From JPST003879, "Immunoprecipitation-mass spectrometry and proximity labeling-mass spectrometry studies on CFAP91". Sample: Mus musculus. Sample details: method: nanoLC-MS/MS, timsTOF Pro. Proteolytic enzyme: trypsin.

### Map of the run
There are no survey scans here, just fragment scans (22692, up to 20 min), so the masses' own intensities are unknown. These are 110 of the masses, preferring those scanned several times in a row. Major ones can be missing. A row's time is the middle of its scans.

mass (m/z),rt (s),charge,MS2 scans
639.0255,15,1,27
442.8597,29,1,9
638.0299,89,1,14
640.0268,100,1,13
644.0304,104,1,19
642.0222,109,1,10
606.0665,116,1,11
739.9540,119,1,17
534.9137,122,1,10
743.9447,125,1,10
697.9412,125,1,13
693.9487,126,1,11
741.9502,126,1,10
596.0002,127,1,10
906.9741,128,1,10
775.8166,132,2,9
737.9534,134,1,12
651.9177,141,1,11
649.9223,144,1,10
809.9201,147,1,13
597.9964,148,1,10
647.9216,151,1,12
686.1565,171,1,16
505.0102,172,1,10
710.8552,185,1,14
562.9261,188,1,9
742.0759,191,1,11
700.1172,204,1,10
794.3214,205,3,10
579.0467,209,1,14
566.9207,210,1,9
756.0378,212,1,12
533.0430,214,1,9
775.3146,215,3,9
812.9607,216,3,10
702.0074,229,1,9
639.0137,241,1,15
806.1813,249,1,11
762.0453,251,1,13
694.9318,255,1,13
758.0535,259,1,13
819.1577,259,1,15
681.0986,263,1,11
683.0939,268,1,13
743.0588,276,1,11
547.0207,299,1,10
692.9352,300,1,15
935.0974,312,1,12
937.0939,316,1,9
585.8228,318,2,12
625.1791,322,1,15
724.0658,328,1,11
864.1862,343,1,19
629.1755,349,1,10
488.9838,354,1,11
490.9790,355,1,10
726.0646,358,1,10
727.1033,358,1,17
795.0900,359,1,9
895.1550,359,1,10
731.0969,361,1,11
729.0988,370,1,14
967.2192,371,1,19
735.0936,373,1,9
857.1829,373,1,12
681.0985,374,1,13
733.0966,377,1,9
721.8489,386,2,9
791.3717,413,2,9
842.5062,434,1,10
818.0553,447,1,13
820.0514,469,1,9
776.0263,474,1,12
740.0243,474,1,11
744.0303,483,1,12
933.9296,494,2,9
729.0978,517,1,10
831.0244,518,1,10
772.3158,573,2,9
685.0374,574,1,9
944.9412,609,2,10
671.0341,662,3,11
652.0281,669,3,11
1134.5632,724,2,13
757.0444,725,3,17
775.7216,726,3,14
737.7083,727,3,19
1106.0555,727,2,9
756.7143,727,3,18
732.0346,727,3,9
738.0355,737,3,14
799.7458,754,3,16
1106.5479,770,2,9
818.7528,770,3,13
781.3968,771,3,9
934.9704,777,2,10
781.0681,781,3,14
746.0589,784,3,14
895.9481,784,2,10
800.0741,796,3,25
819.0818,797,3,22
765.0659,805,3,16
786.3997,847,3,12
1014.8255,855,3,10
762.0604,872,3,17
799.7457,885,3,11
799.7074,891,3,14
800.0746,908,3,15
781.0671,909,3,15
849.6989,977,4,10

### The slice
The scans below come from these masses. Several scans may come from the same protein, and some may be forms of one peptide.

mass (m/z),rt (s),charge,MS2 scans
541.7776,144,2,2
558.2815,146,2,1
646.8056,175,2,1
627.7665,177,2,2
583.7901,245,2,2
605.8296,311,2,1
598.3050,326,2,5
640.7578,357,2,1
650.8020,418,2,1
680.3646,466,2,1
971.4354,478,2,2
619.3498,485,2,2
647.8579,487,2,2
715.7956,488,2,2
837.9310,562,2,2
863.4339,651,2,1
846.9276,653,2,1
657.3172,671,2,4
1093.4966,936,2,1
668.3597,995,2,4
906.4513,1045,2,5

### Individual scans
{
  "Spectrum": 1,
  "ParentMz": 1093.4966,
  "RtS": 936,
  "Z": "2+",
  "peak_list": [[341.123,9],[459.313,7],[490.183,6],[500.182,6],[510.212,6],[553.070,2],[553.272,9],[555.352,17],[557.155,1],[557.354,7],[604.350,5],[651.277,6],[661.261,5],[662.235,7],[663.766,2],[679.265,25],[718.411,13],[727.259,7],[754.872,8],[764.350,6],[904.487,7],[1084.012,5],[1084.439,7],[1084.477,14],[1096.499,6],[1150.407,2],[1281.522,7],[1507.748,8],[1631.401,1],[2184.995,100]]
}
Fragment ions: none made
Possible identities: unassigned
Seems to contain ions of: TDQGNYPTC[+57.0215]MIWYPPLTK/2 at m/z 1093.00, with 555.352 (y5), 679.265 (b6), 718.411 (y6), 904.487 (y7), 1281.522 (b11)

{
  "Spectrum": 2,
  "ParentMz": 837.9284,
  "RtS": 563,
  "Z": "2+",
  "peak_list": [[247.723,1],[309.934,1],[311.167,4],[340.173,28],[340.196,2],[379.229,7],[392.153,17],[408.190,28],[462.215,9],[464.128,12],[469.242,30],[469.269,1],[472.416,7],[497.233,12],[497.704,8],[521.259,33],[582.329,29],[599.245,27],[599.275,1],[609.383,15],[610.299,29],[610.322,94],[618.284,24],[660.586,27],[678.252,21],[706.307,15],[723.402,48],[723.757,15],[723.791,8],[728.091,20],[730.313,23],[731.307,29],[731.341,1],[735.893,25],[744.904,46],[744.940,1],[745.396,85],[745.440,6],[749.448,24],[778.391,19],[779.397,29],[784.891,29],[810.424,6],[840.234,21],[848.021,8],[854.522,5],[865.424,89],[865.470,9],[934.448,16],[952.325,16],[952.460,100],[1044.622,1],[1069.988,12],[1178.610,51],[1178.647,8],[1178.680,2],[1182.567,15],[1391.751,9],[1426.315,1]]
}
Fragment ions: 469.242 (a5), 497.233 (b5), 610.322 (b6), 723.402 (b7), 735.893 (y14-H2O++), 744.904 (y14++), 778.391 (y7), 810.424 (b8), 865.424 (y8), 934.448 (y9-H2O), 952.460 (y9), 1178.610 (y11), 1182.567 (b12-NH3), 1391.751 (y13)
Possible identities:
  ADPNVLLSSSSQEVTK - very likely, 90%

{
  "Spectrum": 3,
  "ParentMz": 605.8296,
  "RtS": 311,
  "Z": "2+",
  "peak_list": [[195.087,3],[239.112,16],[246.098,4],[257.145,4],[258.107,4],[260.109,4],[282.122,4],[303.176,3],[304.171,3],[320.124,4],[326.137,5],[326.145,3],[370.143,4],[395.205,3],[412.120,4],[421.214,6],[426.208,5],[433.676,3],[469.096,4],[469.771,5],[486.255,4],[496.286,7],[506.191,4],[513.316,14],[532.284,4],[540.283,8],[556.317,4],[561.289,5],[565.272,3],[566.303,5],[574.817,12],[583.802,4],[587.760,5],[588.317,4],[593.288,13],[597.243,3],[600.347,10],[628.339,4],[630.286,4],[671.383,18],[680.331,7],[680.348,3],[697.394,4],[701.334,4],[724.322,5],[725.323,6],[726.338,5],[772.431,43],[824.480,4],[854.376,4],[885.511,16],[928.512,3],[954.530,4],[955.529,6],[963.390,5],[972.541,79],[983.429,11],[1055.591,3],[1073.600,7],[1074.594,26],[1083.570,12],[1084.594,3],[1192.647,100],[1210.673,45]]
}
Fragment ions: 239.112 (b2), 326.145 (b3), 421.214 (b4-H2O), 496.286 (y4-NH3), 513.316 (y4), 540.283 (b5), 600.347 (y5), 671.383 (y6), 680.331 (b7-H2O), 772.431 (y7), 885.511 (y8), 954.530 (y9-H2O), 955.529 (y9-NH3), 972.541 (y9), 1055.591 (y10-H2O), 1073.600 (y10)
Possible identities:
  HTSLTASPQLR - near certain, 99%

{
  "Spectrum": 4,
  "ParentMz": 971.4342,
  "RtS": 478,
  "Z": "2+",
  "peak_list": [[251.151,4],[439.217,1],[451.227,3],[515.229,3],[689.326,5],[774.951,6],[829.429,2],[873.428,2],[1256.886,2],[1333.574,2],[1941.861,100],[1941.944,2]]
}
Fragment ions: 251.151 (b2), 439.217 (y3), 451.227 (b4), 689.326 (y5), 873.428 (y7), 1333.574 (y11), 1941.861 (precursor)
Possible identities:
  HLEASADC[+57.0215]GQALSYYEK - very likely, 90%

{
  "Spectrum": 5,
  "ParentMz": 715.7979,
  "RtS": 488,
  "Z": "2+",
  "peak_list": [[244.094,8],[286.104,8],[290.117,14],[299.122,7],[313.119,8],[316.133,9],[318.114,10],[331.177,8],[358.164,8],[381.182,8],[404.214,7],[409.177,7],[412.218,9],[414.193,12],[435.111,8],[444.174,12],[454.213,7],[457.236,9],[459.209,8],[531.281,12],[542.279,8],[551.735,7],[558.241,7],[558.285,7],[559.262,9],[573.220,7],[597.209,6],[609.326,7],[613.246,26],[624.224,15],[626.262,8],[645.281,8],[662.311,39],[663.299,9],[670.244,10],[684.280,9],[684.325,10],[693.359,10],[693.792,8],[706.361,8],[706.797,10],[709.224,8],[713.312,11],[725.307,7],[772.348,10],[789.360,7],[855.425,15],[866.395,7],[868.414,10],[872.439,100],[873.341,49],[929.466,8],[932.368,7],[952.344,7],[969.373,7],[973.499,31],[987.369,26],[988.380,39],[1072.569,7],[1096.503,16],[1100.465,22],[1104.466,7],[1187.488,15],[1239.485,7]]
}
Fragment ions: 244.094 (b2), 290.117 (y2-NH3), 313.119 (b3-H2O), 454.213 (y3), 558.241 (b5), 597.209 (y4-NH3), 706.797 (precursor-H2O++), 713.312 (y5), 873.341 (y6), 987.369 (y7), 1100.465 (y8), 1187.488 (y9)
Possible identities:
  [+57.0215]-GESINC[+57.0215]VC[+57.0215]FC[+57.0215]K - likely, 70%

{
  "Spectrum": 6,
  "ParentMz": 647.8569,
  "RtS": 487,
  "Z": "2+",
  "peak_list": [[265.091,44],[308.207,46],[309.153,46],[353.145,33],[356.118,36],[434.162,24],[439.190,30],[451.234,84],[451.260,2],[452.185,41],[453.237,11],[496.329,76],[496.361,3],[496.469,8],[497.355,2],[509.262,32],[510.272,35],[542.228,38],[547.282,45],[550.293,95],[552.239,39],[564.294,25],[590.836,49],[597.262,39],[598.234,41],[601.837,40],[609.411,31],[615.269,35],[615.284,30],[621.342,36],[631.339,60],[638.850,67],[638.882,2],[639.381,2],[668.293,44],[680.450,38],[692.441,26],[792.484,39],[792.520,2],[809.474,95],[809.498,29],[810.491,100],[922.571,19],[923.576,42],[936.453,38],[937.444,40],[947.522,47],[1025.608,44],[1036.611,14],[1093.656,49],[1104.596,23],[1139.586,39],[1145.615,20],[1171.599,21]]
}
Fragment ions: none made
Possible identities: unknown

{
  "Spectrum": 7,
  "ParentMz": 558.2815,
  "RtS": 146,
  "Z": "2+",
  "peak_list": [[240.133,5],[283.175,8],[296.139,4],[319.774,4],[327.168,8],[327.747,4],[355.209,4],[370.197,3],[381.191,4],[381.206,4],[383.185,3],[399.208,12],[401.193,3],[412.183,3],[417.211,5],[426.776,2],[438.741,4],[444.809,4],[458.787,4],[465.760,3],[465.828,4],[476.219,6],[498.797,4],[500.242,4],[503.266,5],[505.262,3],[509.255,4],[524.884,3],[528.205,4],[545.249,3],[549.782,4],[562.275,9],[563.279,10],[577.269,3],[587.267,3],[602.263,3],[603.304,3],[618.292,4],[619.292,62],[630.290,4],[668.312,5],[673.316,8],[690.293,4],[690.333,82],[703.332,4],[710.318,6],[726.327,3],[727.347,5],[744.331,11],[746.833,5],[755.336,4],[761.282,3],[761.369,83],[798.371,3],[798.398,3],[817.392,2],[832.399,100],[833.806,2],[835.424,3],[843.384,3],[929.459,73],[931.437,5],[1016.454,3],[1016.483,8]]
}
Fragment ions: 240.133 (internal PAA), 327.168 (internal SPAA), 381.191 (y7++), 381.206 (y3-H2O), 399.208 (y3), 500.242 (y10-NH3++), 545.249 (y4-NH3), 562.275 (y4), 602.263 (y5-NH3), 619.292 (y5), 673.316 (y6-NH3), 690.333 (y6), 744.331 (y7-NH3), 761.369 (y7), 832.399 (y8), 929.459 (y9), 1016.483 (y10)
Possible identities:
  VSPAAAGYHSR - near certain, 99%

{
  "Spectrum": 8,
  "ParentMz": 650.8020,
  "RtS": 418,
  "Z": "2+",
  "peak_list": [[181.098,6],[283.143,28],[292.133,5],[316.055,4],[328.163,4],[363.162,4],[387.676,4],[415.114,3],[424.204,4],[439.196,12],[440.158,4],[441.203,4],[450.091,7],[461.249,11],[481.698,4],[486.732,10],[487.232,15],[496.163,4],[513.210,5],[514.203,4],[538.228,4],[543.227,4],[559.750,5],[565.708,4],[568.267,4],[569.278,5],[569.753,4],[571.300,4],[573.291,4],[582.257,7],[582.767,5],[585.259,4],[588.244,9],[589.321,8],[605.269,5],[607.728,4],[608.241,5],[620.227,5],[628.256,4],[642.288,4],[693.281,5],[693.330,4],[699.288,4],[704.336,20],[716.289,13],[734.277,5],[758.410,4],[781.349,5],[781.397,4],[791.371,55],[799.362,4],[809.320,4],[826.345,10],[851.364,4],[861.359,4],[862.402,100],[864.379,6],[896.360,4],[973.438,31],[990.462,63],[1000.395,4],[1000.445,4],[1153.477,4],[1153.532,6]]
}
Fragment ions: 283.143 (a2), 387.676 (y6-NH3++), 439.196 (b3), 461.249 (y3), 486.732 (y8-H2O++), 568.267 (y9-H2O++), 571.300 (y4-H2O), 642.288 (precursor-NH3++), 704.336 (y5), 791.371 (y6), 862.402 (y7), 973.438 (y8-NH3), 990.462 (y8), 1153.532 (y9)
Possible identities:
  FYQASDQWQK - near certain, 99%

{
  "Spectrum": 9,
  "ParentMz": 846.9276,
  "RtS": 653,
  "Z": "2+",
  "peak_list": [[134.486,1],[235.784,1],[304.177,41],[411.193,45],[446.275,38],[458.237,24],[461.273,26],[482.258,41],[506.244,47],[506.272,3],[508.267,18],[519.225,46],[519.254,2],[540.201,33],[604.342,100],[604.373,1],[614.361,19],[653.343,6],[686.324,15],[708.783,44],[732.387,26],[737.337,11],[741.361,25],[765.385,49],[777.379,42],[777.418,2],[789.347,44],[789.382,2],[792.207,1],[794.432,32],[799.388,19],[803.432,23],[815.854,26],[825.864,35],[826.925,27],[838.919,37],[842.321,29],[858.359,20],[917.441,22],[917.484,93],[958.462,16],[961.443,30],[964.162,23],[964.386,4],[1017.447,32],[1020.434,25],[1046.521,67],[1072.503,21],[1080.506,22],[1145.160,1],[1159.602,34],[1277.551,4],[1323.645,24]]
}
Fragment ions: 604.342 (y5), 732.387 (y6), 803.432 (y7), 917.484 (y8), 961.443 (b9), 1046.521 (y9), 1072.503 (b10-NH3), 1159.602 (y10)
Possible identities:
  FLSGELENAQSTLQR - very likely, 90%

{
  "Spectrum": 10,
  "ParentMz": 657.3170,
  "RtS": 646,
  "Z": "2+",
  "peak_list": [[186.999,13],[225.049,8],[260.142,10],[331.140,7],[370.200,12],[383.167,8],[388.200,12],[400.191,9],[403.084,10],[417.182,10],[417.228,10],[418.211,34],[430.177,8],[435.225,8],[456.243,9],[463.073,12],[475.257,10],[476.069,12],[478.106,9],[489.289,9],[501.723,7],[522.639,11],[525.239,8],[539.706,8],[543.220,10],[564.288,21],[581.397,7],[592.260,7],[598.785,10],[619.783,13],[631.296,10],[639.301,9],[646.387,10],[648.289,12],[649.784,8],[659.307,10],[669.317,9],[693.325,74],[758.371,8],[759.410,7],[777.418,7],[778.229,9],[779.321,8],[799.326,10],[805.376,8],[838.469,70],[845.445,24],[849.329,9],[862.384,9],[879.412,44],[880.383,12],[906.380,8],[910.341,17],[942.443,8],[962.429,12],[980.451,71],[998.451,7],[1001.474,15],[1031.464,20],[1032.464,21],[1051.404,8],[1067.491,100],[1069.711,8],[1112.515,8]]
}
Fragment ions: 400.191 (y3-NH3), 417.228 (y3), 435.225 (b4), 525.239 (y8-H2O++), 564.288 (y4), 693.325 (y5), 862.384 (y6-NH3), 879.412 (y6), 980.451 (y7), 1067.491 (y8)
Possible identities:
  FVSTWEFQNR - near certain, 99%

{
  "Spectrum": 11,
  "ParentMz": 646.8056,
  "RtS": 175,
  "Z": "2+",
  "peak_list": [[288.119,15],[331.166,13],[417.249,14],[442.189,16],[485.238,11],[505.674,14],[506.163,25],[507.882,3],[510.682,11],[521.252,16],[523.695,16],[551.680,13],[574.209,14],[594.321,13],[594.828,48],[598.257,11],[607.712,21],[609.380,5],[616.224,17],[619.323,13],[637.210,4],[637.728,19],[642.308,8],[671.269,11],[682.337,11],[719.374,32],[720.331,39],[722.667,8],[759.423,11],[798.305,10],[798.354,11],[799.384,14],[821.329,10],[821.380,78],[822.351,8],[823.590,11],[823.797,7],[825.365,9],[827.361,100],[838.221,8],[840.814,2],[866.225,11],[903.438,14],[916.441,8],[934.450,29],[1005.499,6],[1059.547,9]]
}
Fragment ions: 288.119 (b3), 642.308 (b7-H2O), 720.331 (y6), 821.380 (y7), 916.441 (y8-H2O), 934.450 (y8), 1005.499 (y9)
Possible identities:
  EASALTSSENQR - very likely, 90%

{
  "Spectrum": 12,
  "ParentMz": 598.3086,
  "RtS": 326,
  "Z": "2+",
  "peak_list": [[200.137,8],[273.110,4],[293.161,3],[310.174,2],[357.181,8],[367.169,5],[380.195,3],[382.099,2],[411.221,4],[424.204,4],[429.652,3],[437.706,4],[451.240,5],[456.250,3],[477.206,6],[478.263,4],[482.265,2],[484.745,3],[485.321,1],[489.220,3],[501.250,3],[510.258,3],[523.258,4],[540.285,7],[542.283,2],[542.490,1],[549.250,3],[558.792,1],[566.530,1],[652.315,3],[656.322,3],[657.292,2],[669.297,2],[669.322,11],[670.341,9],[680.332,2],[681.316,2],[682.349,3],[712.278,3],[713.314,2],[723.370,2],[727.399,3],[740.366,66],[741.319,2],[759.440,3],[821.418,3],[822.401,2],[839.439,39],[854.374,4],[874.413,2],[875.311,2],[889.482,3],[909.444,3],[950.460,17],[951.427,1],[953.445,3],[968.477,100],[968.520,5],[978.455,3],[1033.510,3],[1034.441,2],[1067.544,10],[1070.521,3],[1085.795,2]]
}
Fragment ions: 200.137 (a2), 357.181 (b3), 411.221 (y7-H2O++), 456.250 (b4), 484.745 (y8++), 523.258 (y4-NH3), 540.285 (y4), 652.315 (y5-NH3), 656.322 (b6), 669.322 (y5), 740.366 (y6), 821.418 (y7-H2O), 822.401 (y7-NH3), 839.439 (y7), 950.460 (y8-H2O), 968.477 (y8), 1067.544 (y9)
Possible identities:
  [+57.0215]-AVEVAELHDR - very likely, 85%

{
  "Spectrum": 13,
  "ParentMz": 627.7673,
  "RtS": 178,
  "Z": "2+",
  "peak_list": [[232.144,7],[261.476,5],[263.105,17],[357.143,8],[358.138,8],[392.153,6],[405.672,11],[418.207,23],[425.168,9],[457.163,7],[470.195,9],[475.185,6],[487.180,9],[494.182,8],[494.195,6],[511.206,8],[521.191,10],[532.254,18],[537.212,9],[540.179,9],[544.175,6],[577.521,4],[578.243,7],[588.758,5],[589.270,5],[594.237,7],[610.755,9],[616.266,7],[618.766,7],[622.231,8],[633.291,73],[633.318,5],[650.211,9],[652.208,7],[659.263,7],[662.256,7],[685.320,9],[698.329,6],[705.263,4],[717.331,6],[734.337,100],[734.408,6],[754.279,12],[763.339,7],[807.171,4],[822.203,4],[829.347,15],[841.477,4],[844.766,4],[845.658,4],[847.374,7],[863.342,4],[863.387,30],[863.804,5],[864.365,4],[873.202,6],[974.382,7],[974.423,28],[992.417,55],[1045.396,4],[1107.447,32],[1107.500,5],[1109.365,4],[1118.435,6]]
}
Fragment ions: 232.144 (y2), 263.105 (b2), 358.138 (internal NGEG), 392.153 (b3), 418.207 (y4), 521.191 (b4), 532.254 (y5), 616.266 (y6-NH3), 618.766 (precursor-H2O++), 622.231 (b5), 633.291 (y6), 705.263 (b6-H2O), 734.337 (y7), 863.387 (y8), 974.423 (y9-H2O), 992.417 (y9), 1107.447 (y10)
Possible identities:
  FDEETTNGEGR - near certain, 99%

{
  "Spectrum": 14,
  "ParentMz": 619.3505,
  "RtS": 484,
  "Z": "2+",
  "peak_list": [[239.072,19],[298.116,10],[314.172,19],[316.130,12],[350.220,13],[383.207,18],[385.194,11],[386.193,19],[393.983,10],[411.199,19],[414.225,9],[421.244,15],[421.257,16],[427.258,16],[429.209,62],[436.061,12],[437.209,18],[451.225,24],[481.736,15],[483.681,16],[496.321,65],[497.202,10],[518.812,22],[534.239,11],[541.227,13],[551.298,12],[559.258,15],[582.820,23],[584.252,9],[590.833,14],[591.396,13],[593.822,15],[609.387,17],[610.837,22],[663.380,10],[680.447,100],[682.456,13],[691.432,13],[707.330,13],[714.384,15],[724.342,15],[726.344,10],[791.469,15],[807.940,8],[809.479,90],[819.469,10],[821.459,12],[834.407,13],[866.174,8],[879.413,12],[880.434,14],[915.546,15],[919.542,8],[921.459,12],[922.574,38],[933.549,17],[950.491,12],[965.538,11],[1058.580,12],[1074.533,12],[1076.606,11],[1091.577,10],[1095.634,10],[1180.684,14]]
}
Fragment ions: 298.116 (b4-H2O), 314.172 (internal LEA), 316.130 (b4), 350.220 (internal IHV), 411.199 (b5-H2O), 421.257 (internal AIHV), 427.258 (internal LEAI), 429.209 (b5), 496.321 (y4), 518.812 (y9++), 541.227 (b6-NH3), 590.833 (y11++), 610.837 (precursor-NH3++), 680.447 (y6), 791.469 (y7-H2O), 809.479 (y7), 922.574 (y8), 1076.606 (y10-NH3), 1091.577 (b11), 1180.684 (y11)
Possible identities:
  GSGNLEAIHVIK - near certain, 99%

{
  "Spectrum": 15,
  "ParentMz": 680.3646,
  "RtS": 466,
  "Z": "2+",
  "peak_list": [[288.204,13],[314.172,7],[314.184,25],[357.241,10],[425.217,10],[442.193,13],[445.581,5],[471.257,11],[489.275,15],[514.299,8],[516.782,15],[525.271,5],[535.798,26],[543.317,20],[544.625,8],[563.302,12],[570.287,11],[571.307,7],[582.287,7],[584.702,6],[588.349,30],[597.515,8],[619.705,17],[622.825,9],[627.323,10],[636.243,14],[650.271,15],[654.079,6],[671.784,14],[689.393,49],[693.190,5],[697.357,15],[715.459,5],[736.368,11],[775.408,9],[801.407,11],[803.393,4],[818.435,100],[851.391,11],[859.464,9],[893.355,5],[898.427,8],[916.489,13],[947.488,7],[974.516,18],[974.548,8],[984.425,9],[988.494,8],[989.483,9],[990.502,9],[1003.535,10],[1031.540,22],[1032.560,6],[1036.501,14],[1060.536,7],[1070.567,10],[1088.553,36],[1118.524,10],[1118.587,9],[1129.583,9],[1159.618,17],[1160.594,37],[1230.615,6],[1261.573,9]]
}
Fragment ions: 288.204 (y2), 425.217 (b6-H2O), 489.275 (y4), 571.307 (y12-H2O++), 588.349 (y5), 689.393 (y6), 801.407 (y7-NH3), 818.435 (y7), 974.516 (y9), 1031.540 (y10), 1070.567 (y11-H2O), 1088.553 (y11), 1159.618 (y12)
Possible identities:
  TVAGGGVETVSNLR - near certain, 99%

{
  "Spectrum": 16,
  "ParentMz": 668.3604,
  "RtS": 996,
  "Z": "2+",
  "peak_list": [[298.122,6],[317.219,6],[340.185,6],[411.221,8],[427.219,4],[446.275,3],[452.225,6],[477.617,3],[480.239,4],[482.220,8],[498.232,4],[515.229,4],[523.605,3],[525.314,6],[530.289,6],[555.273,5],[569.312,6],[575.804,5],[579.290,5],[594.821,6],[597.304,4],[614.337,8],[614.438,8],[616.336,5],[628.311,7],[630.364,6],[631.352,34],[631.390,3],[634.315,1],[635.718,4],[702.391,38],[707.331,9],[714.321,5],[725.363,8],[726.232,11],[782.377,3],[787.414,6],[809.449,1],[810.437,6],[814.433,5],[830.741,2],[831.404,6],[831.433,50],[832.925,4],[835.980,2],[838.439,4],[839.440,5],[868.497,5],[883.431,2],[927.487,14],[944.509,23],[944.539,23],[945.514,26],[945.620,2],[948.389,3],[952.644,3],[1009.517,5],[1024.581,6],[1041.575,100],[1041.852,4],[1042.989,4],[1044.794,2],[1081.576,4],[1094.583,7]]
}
Fragment ions: 317.219 (y3), 340.185 (internal PLE), 411.221 (internal PLEA), 594.821 (y10++), 597.304 (internal PLEAW), 614.337 (y5-NH3), 631.352 (y5), 634.315 (b5), 702.391 (y6), 725.363 (internal PLEAWQ), 831.433 (y7), 927.487 (y8-NH3), 944.509 (y8), 945.514 (y8 13C), 1041.575 (y9)
Possible identities:
  FFPLEAWQIGK - near certain, 99%

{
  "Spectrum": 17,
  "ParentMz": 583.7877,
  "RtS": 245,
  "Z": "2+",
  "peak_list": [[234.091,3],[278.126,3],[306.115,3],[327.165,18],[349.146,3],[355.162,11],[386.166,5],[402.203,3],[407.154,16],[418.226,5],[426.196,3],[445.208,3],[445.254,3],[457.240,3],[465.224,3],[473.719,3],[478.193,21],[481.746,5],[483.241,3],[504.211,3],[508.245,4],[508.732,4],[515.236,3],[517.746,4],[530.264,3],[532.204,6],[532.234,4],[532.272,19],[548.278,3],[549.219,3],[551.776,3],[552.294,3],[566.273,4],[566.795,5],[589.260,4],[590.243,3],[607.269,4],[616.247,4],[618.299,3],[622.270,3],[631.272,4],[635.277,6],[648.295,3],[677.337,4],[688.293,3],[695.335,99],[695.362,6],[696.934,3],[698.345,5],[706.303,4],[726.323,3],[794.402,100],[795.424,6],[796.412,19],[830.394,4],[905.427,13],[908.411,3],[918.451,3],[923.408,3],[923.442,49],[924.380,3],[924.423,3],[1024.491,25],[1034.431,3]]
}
Fragment ions: 355.162 (b4-H2O), 386.166 (internal NEAA), 407.154 (internal YNE), 418.226 (y4), 478.193 (internal YNEA), 532.272 (y5), 695.335 (y6), 794.402 (y7), 905.427 (y8-H2O), 923.442 (y8), 1024.491 (y9)
Possible identities:
  AATEVYNEAAK - near certain, 99%

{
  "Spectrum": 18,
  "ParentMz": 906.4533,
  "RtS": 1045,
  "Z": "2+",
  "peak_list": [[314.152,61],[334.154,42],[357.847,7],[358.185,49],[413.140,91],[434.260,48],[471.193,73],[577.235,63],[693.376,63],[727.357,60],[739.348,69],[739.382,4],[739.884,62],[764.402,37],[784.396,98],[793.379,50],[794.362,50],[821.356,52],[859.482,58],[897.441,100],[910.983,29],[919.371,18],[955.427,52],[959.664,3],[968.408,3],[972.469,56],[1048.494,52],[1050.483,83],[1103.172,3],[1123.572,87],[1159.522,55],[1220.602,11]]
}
Fragment ions: 334.154 (b2), 434.260 (y4), 577.235 (b4), 693.376 (y7), 739.884 (y14++), 764.402 (y8), 821.356 (b6), 859.482 (y9-H2O), 897.441 (precursor-H2O++), 1048.494 (b8), 1159.522 (b10-NH3)
Possible identities:
  FWQDLMNIAGTTLSSK - very likely, 90%

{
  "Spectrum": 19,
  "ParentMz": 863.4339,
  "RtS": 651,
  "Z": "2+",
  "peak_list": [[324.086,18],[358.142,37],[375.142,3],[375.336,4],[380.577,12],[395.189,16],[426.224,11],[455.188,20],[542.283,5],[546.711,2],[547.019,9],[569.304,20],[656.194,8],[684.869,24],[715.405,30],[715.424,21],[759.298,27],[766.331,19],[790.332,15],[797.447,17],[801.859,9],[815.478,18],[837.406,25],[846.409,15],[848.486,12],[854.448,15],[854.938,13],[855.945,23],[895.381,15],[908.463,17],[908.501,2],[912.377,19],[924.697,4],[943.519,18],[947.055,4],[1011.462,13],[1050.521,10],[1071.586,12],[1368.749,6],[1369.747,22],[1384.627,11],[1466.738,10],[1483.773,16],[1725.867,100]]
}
Fragment ions: 358.142 (b3), 455.188 (b4), 684.869 (y12++), 715.405 (y6), 766.331 (b7-NH3), 797.447 (y7-NH3), 854.448 (precursor-H2O++), 854.938 (precursor-NH3++), 895.381 (b8-NH3), 943.519 (y8), 1011.462 (b9), 1071.586 (y9), 1368.749 (y12), 1466.738 (y13-NH3), 1483.773 (y13), 1725.867 (precursor)
Possible identities:
  [+57.0215]-ANDPSLQEVNLNNIK - toss-up, 40%

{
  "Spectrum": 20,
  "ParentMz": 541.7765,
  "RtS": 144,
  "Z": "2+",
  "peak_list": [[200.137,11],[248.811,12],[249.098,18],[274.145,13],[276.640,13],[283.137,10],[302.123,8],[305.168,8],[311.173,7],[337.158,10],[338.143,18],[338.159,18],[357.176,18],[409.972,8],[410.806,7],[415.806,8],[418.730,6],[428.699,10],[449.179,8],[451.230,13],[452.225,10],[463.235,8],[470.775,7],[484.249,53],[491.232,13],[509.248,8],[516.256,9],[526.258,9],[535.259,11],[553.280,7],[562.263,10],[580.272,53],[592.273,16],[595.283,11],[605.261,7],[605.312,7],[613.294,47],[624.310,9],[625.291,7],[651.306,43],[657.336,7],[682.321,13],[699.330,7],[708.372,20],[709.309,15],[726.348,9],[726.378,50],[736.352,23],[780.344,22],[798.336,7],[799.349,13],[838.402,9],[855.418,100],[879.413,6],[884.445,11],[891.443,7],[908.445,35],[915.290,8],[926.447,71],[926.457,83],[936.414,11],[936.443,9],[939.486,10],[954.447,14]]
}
Fragment ions: 200.137 (a2), 338.143 (internal EHA), 357.176 (b3), 451.230 (internal IEHA), 484.249 (y4), 595.283 (y5-H2O), 613.294 (y5), 708.372 (y6-H2O), 726.378 (y6), 736.352 (b6), 838.402 (y7-NH3), 855.418 (y7), 908.445 (y8-H2O), 926.457 (y8), 936.443 (b8)
Possible identities:
  [+57.0215]-VAEIEHAEK - very likely, 85%

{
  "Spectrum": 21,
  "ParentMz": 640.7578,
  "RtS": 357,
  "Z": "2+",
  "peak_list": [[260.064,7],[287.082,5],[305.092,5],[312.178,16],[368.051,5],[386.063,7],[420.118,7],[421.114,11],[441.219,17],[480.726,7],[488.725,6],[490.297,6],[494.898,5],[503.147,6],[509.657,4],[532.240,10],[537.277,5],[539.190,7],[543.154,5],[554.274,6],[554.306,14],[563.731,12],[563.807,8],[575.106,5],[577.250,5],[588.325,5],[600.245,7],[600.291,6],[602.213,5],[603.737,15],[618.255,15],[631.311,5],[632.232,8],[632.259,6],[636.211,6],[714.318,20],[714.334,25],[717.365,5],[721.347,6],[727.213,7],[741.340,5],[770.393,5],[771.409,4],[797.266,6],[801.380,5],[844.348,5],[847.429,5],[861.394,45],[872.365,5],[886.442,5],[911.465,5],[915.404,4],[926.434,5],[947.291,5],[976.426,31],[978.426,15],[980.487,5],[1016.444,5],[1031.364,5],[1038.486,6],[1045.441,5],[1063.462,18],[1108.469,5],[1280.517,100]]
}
Fragment ions: 287.082 (b2-H2O), 305.092 (b2), 312.178 (y2), 420.118 (b3), 441.219 (y3), 488.725 (y7++), 532.240 (y8++), 537.277 (y4-NH3), 554.306 (y4), 714.334 (y5), 727.213 (b5), 861.394 (y6), 976.426 (y7), 1045.441 (y8-H2O), 1063.462 (y8), 1280.517 (precursor)
Possible identities:
  [+57.0215]-C[+57.0215]SDFC[+57.0215]IEHR - very likely, 90%

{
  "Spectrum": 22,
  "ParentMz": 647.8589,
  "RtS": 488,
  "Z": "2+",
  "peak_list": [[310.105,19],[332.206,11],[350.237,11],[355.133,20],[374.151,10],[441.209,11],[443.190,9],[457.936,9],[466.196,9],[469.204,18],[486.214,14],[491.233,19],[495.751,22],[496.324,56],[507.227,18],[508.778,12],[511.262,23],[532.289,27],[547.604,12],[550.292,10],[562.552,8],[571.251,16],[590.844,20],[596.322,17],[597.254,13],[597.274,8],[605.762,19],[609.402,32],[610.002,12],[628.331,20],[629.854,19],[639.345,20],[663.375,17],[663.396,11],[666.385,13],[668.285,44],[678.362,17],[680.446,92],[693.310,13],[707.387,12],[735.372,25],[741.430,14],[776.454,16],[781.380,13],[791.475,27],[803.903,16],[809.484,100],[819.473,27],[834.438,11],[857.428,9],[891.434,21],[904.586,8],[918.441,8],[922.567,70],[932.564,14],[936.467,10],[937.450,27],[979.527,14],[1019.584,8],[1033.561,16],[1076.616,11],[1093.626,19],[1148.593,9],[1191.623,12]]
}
Fragment ions: none made
Possible identities: no peptide assigned

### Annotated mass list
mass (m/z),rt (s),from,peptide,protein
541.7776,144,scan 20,[+57.0215]-VAEIEHAEK,Cct2
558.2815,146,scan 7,VSPAAAGYHSR,Trafd1
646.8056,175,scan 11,EASALTSSENQR,Kctd19
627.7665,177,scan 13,FDEETTNGEGR,Tmod2
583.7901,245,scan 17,AATEVYNEAAK,Bbs4
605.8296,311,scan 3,HTSLTASPQLR,Kctd19
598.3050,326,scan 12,[+57.0215]-AVEVAELHDR,Ift140
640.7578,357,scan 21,[+57.0215]-C[+57.0215]SDFC[+57.0215]IEHR,Ift140
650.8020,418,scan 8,FYQASDQWQK,Ift140
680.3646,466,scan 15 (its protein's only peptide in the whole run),TVAGGGVETVSNLR,Dync2h1 (rests on one peptide)
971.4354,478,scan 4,HLEASADC[+57.0215]GQALSYYEK,Ift140
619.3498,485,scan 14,GSGNLEAIHVIK,Cct2
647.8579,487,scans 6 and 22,unlabelled,-
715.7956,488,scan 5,[+57.0215]-GESINC[+57.0215]VC[+57.0215]FC[+57.0215]K (uncertain),"Ift140, if the peptide is right"
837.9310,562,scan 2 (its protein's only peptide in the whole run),ADPNVLLSSSSQEVTK,Uncharacterized protein C3orf62 homolog (Q9D9C7) (rests on one peptide)
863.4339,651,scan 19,[+57.0215]-ANDPSLQEVNLNNIK (only a guess),"Tmod2, if the peptide is right"
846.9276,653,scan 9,FLSGELENAQSTLQR,Ttc21a
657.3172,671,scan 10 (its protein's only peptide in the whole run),FVSTWEFQNR,Akap14 (rests on one peptide)
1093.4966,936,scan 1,unlabelled,-
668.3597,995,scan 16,FFPLEAWQIGK,Ddt
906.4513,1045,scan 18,FWQDLMNIAGTTLSSK,Cct2

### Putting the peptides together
- Scans 3 and 11: 2 peptides of BTB/POZ domain-containing protein KCTD19 (Kctd19, Q562E2). These scans cover residues 42-53 and 794-804 of its 927 residues.
- Scans 4, 8, 12 and 21: 4 peptides of Intraflagellar transport protein 140 homolog (Ift140, E9PY46). These scans cover residues 879-898, 911-927 and 1130-1138 of its 1464 residues. Scan 5 may belong here too.
- Scans 14, 18 and 20: 3 peptides of T-complex protein 1 subunit beta (Cct2, P80314). These scans cover residues 155-170, 192-203 and 264-272 of its 535 residues.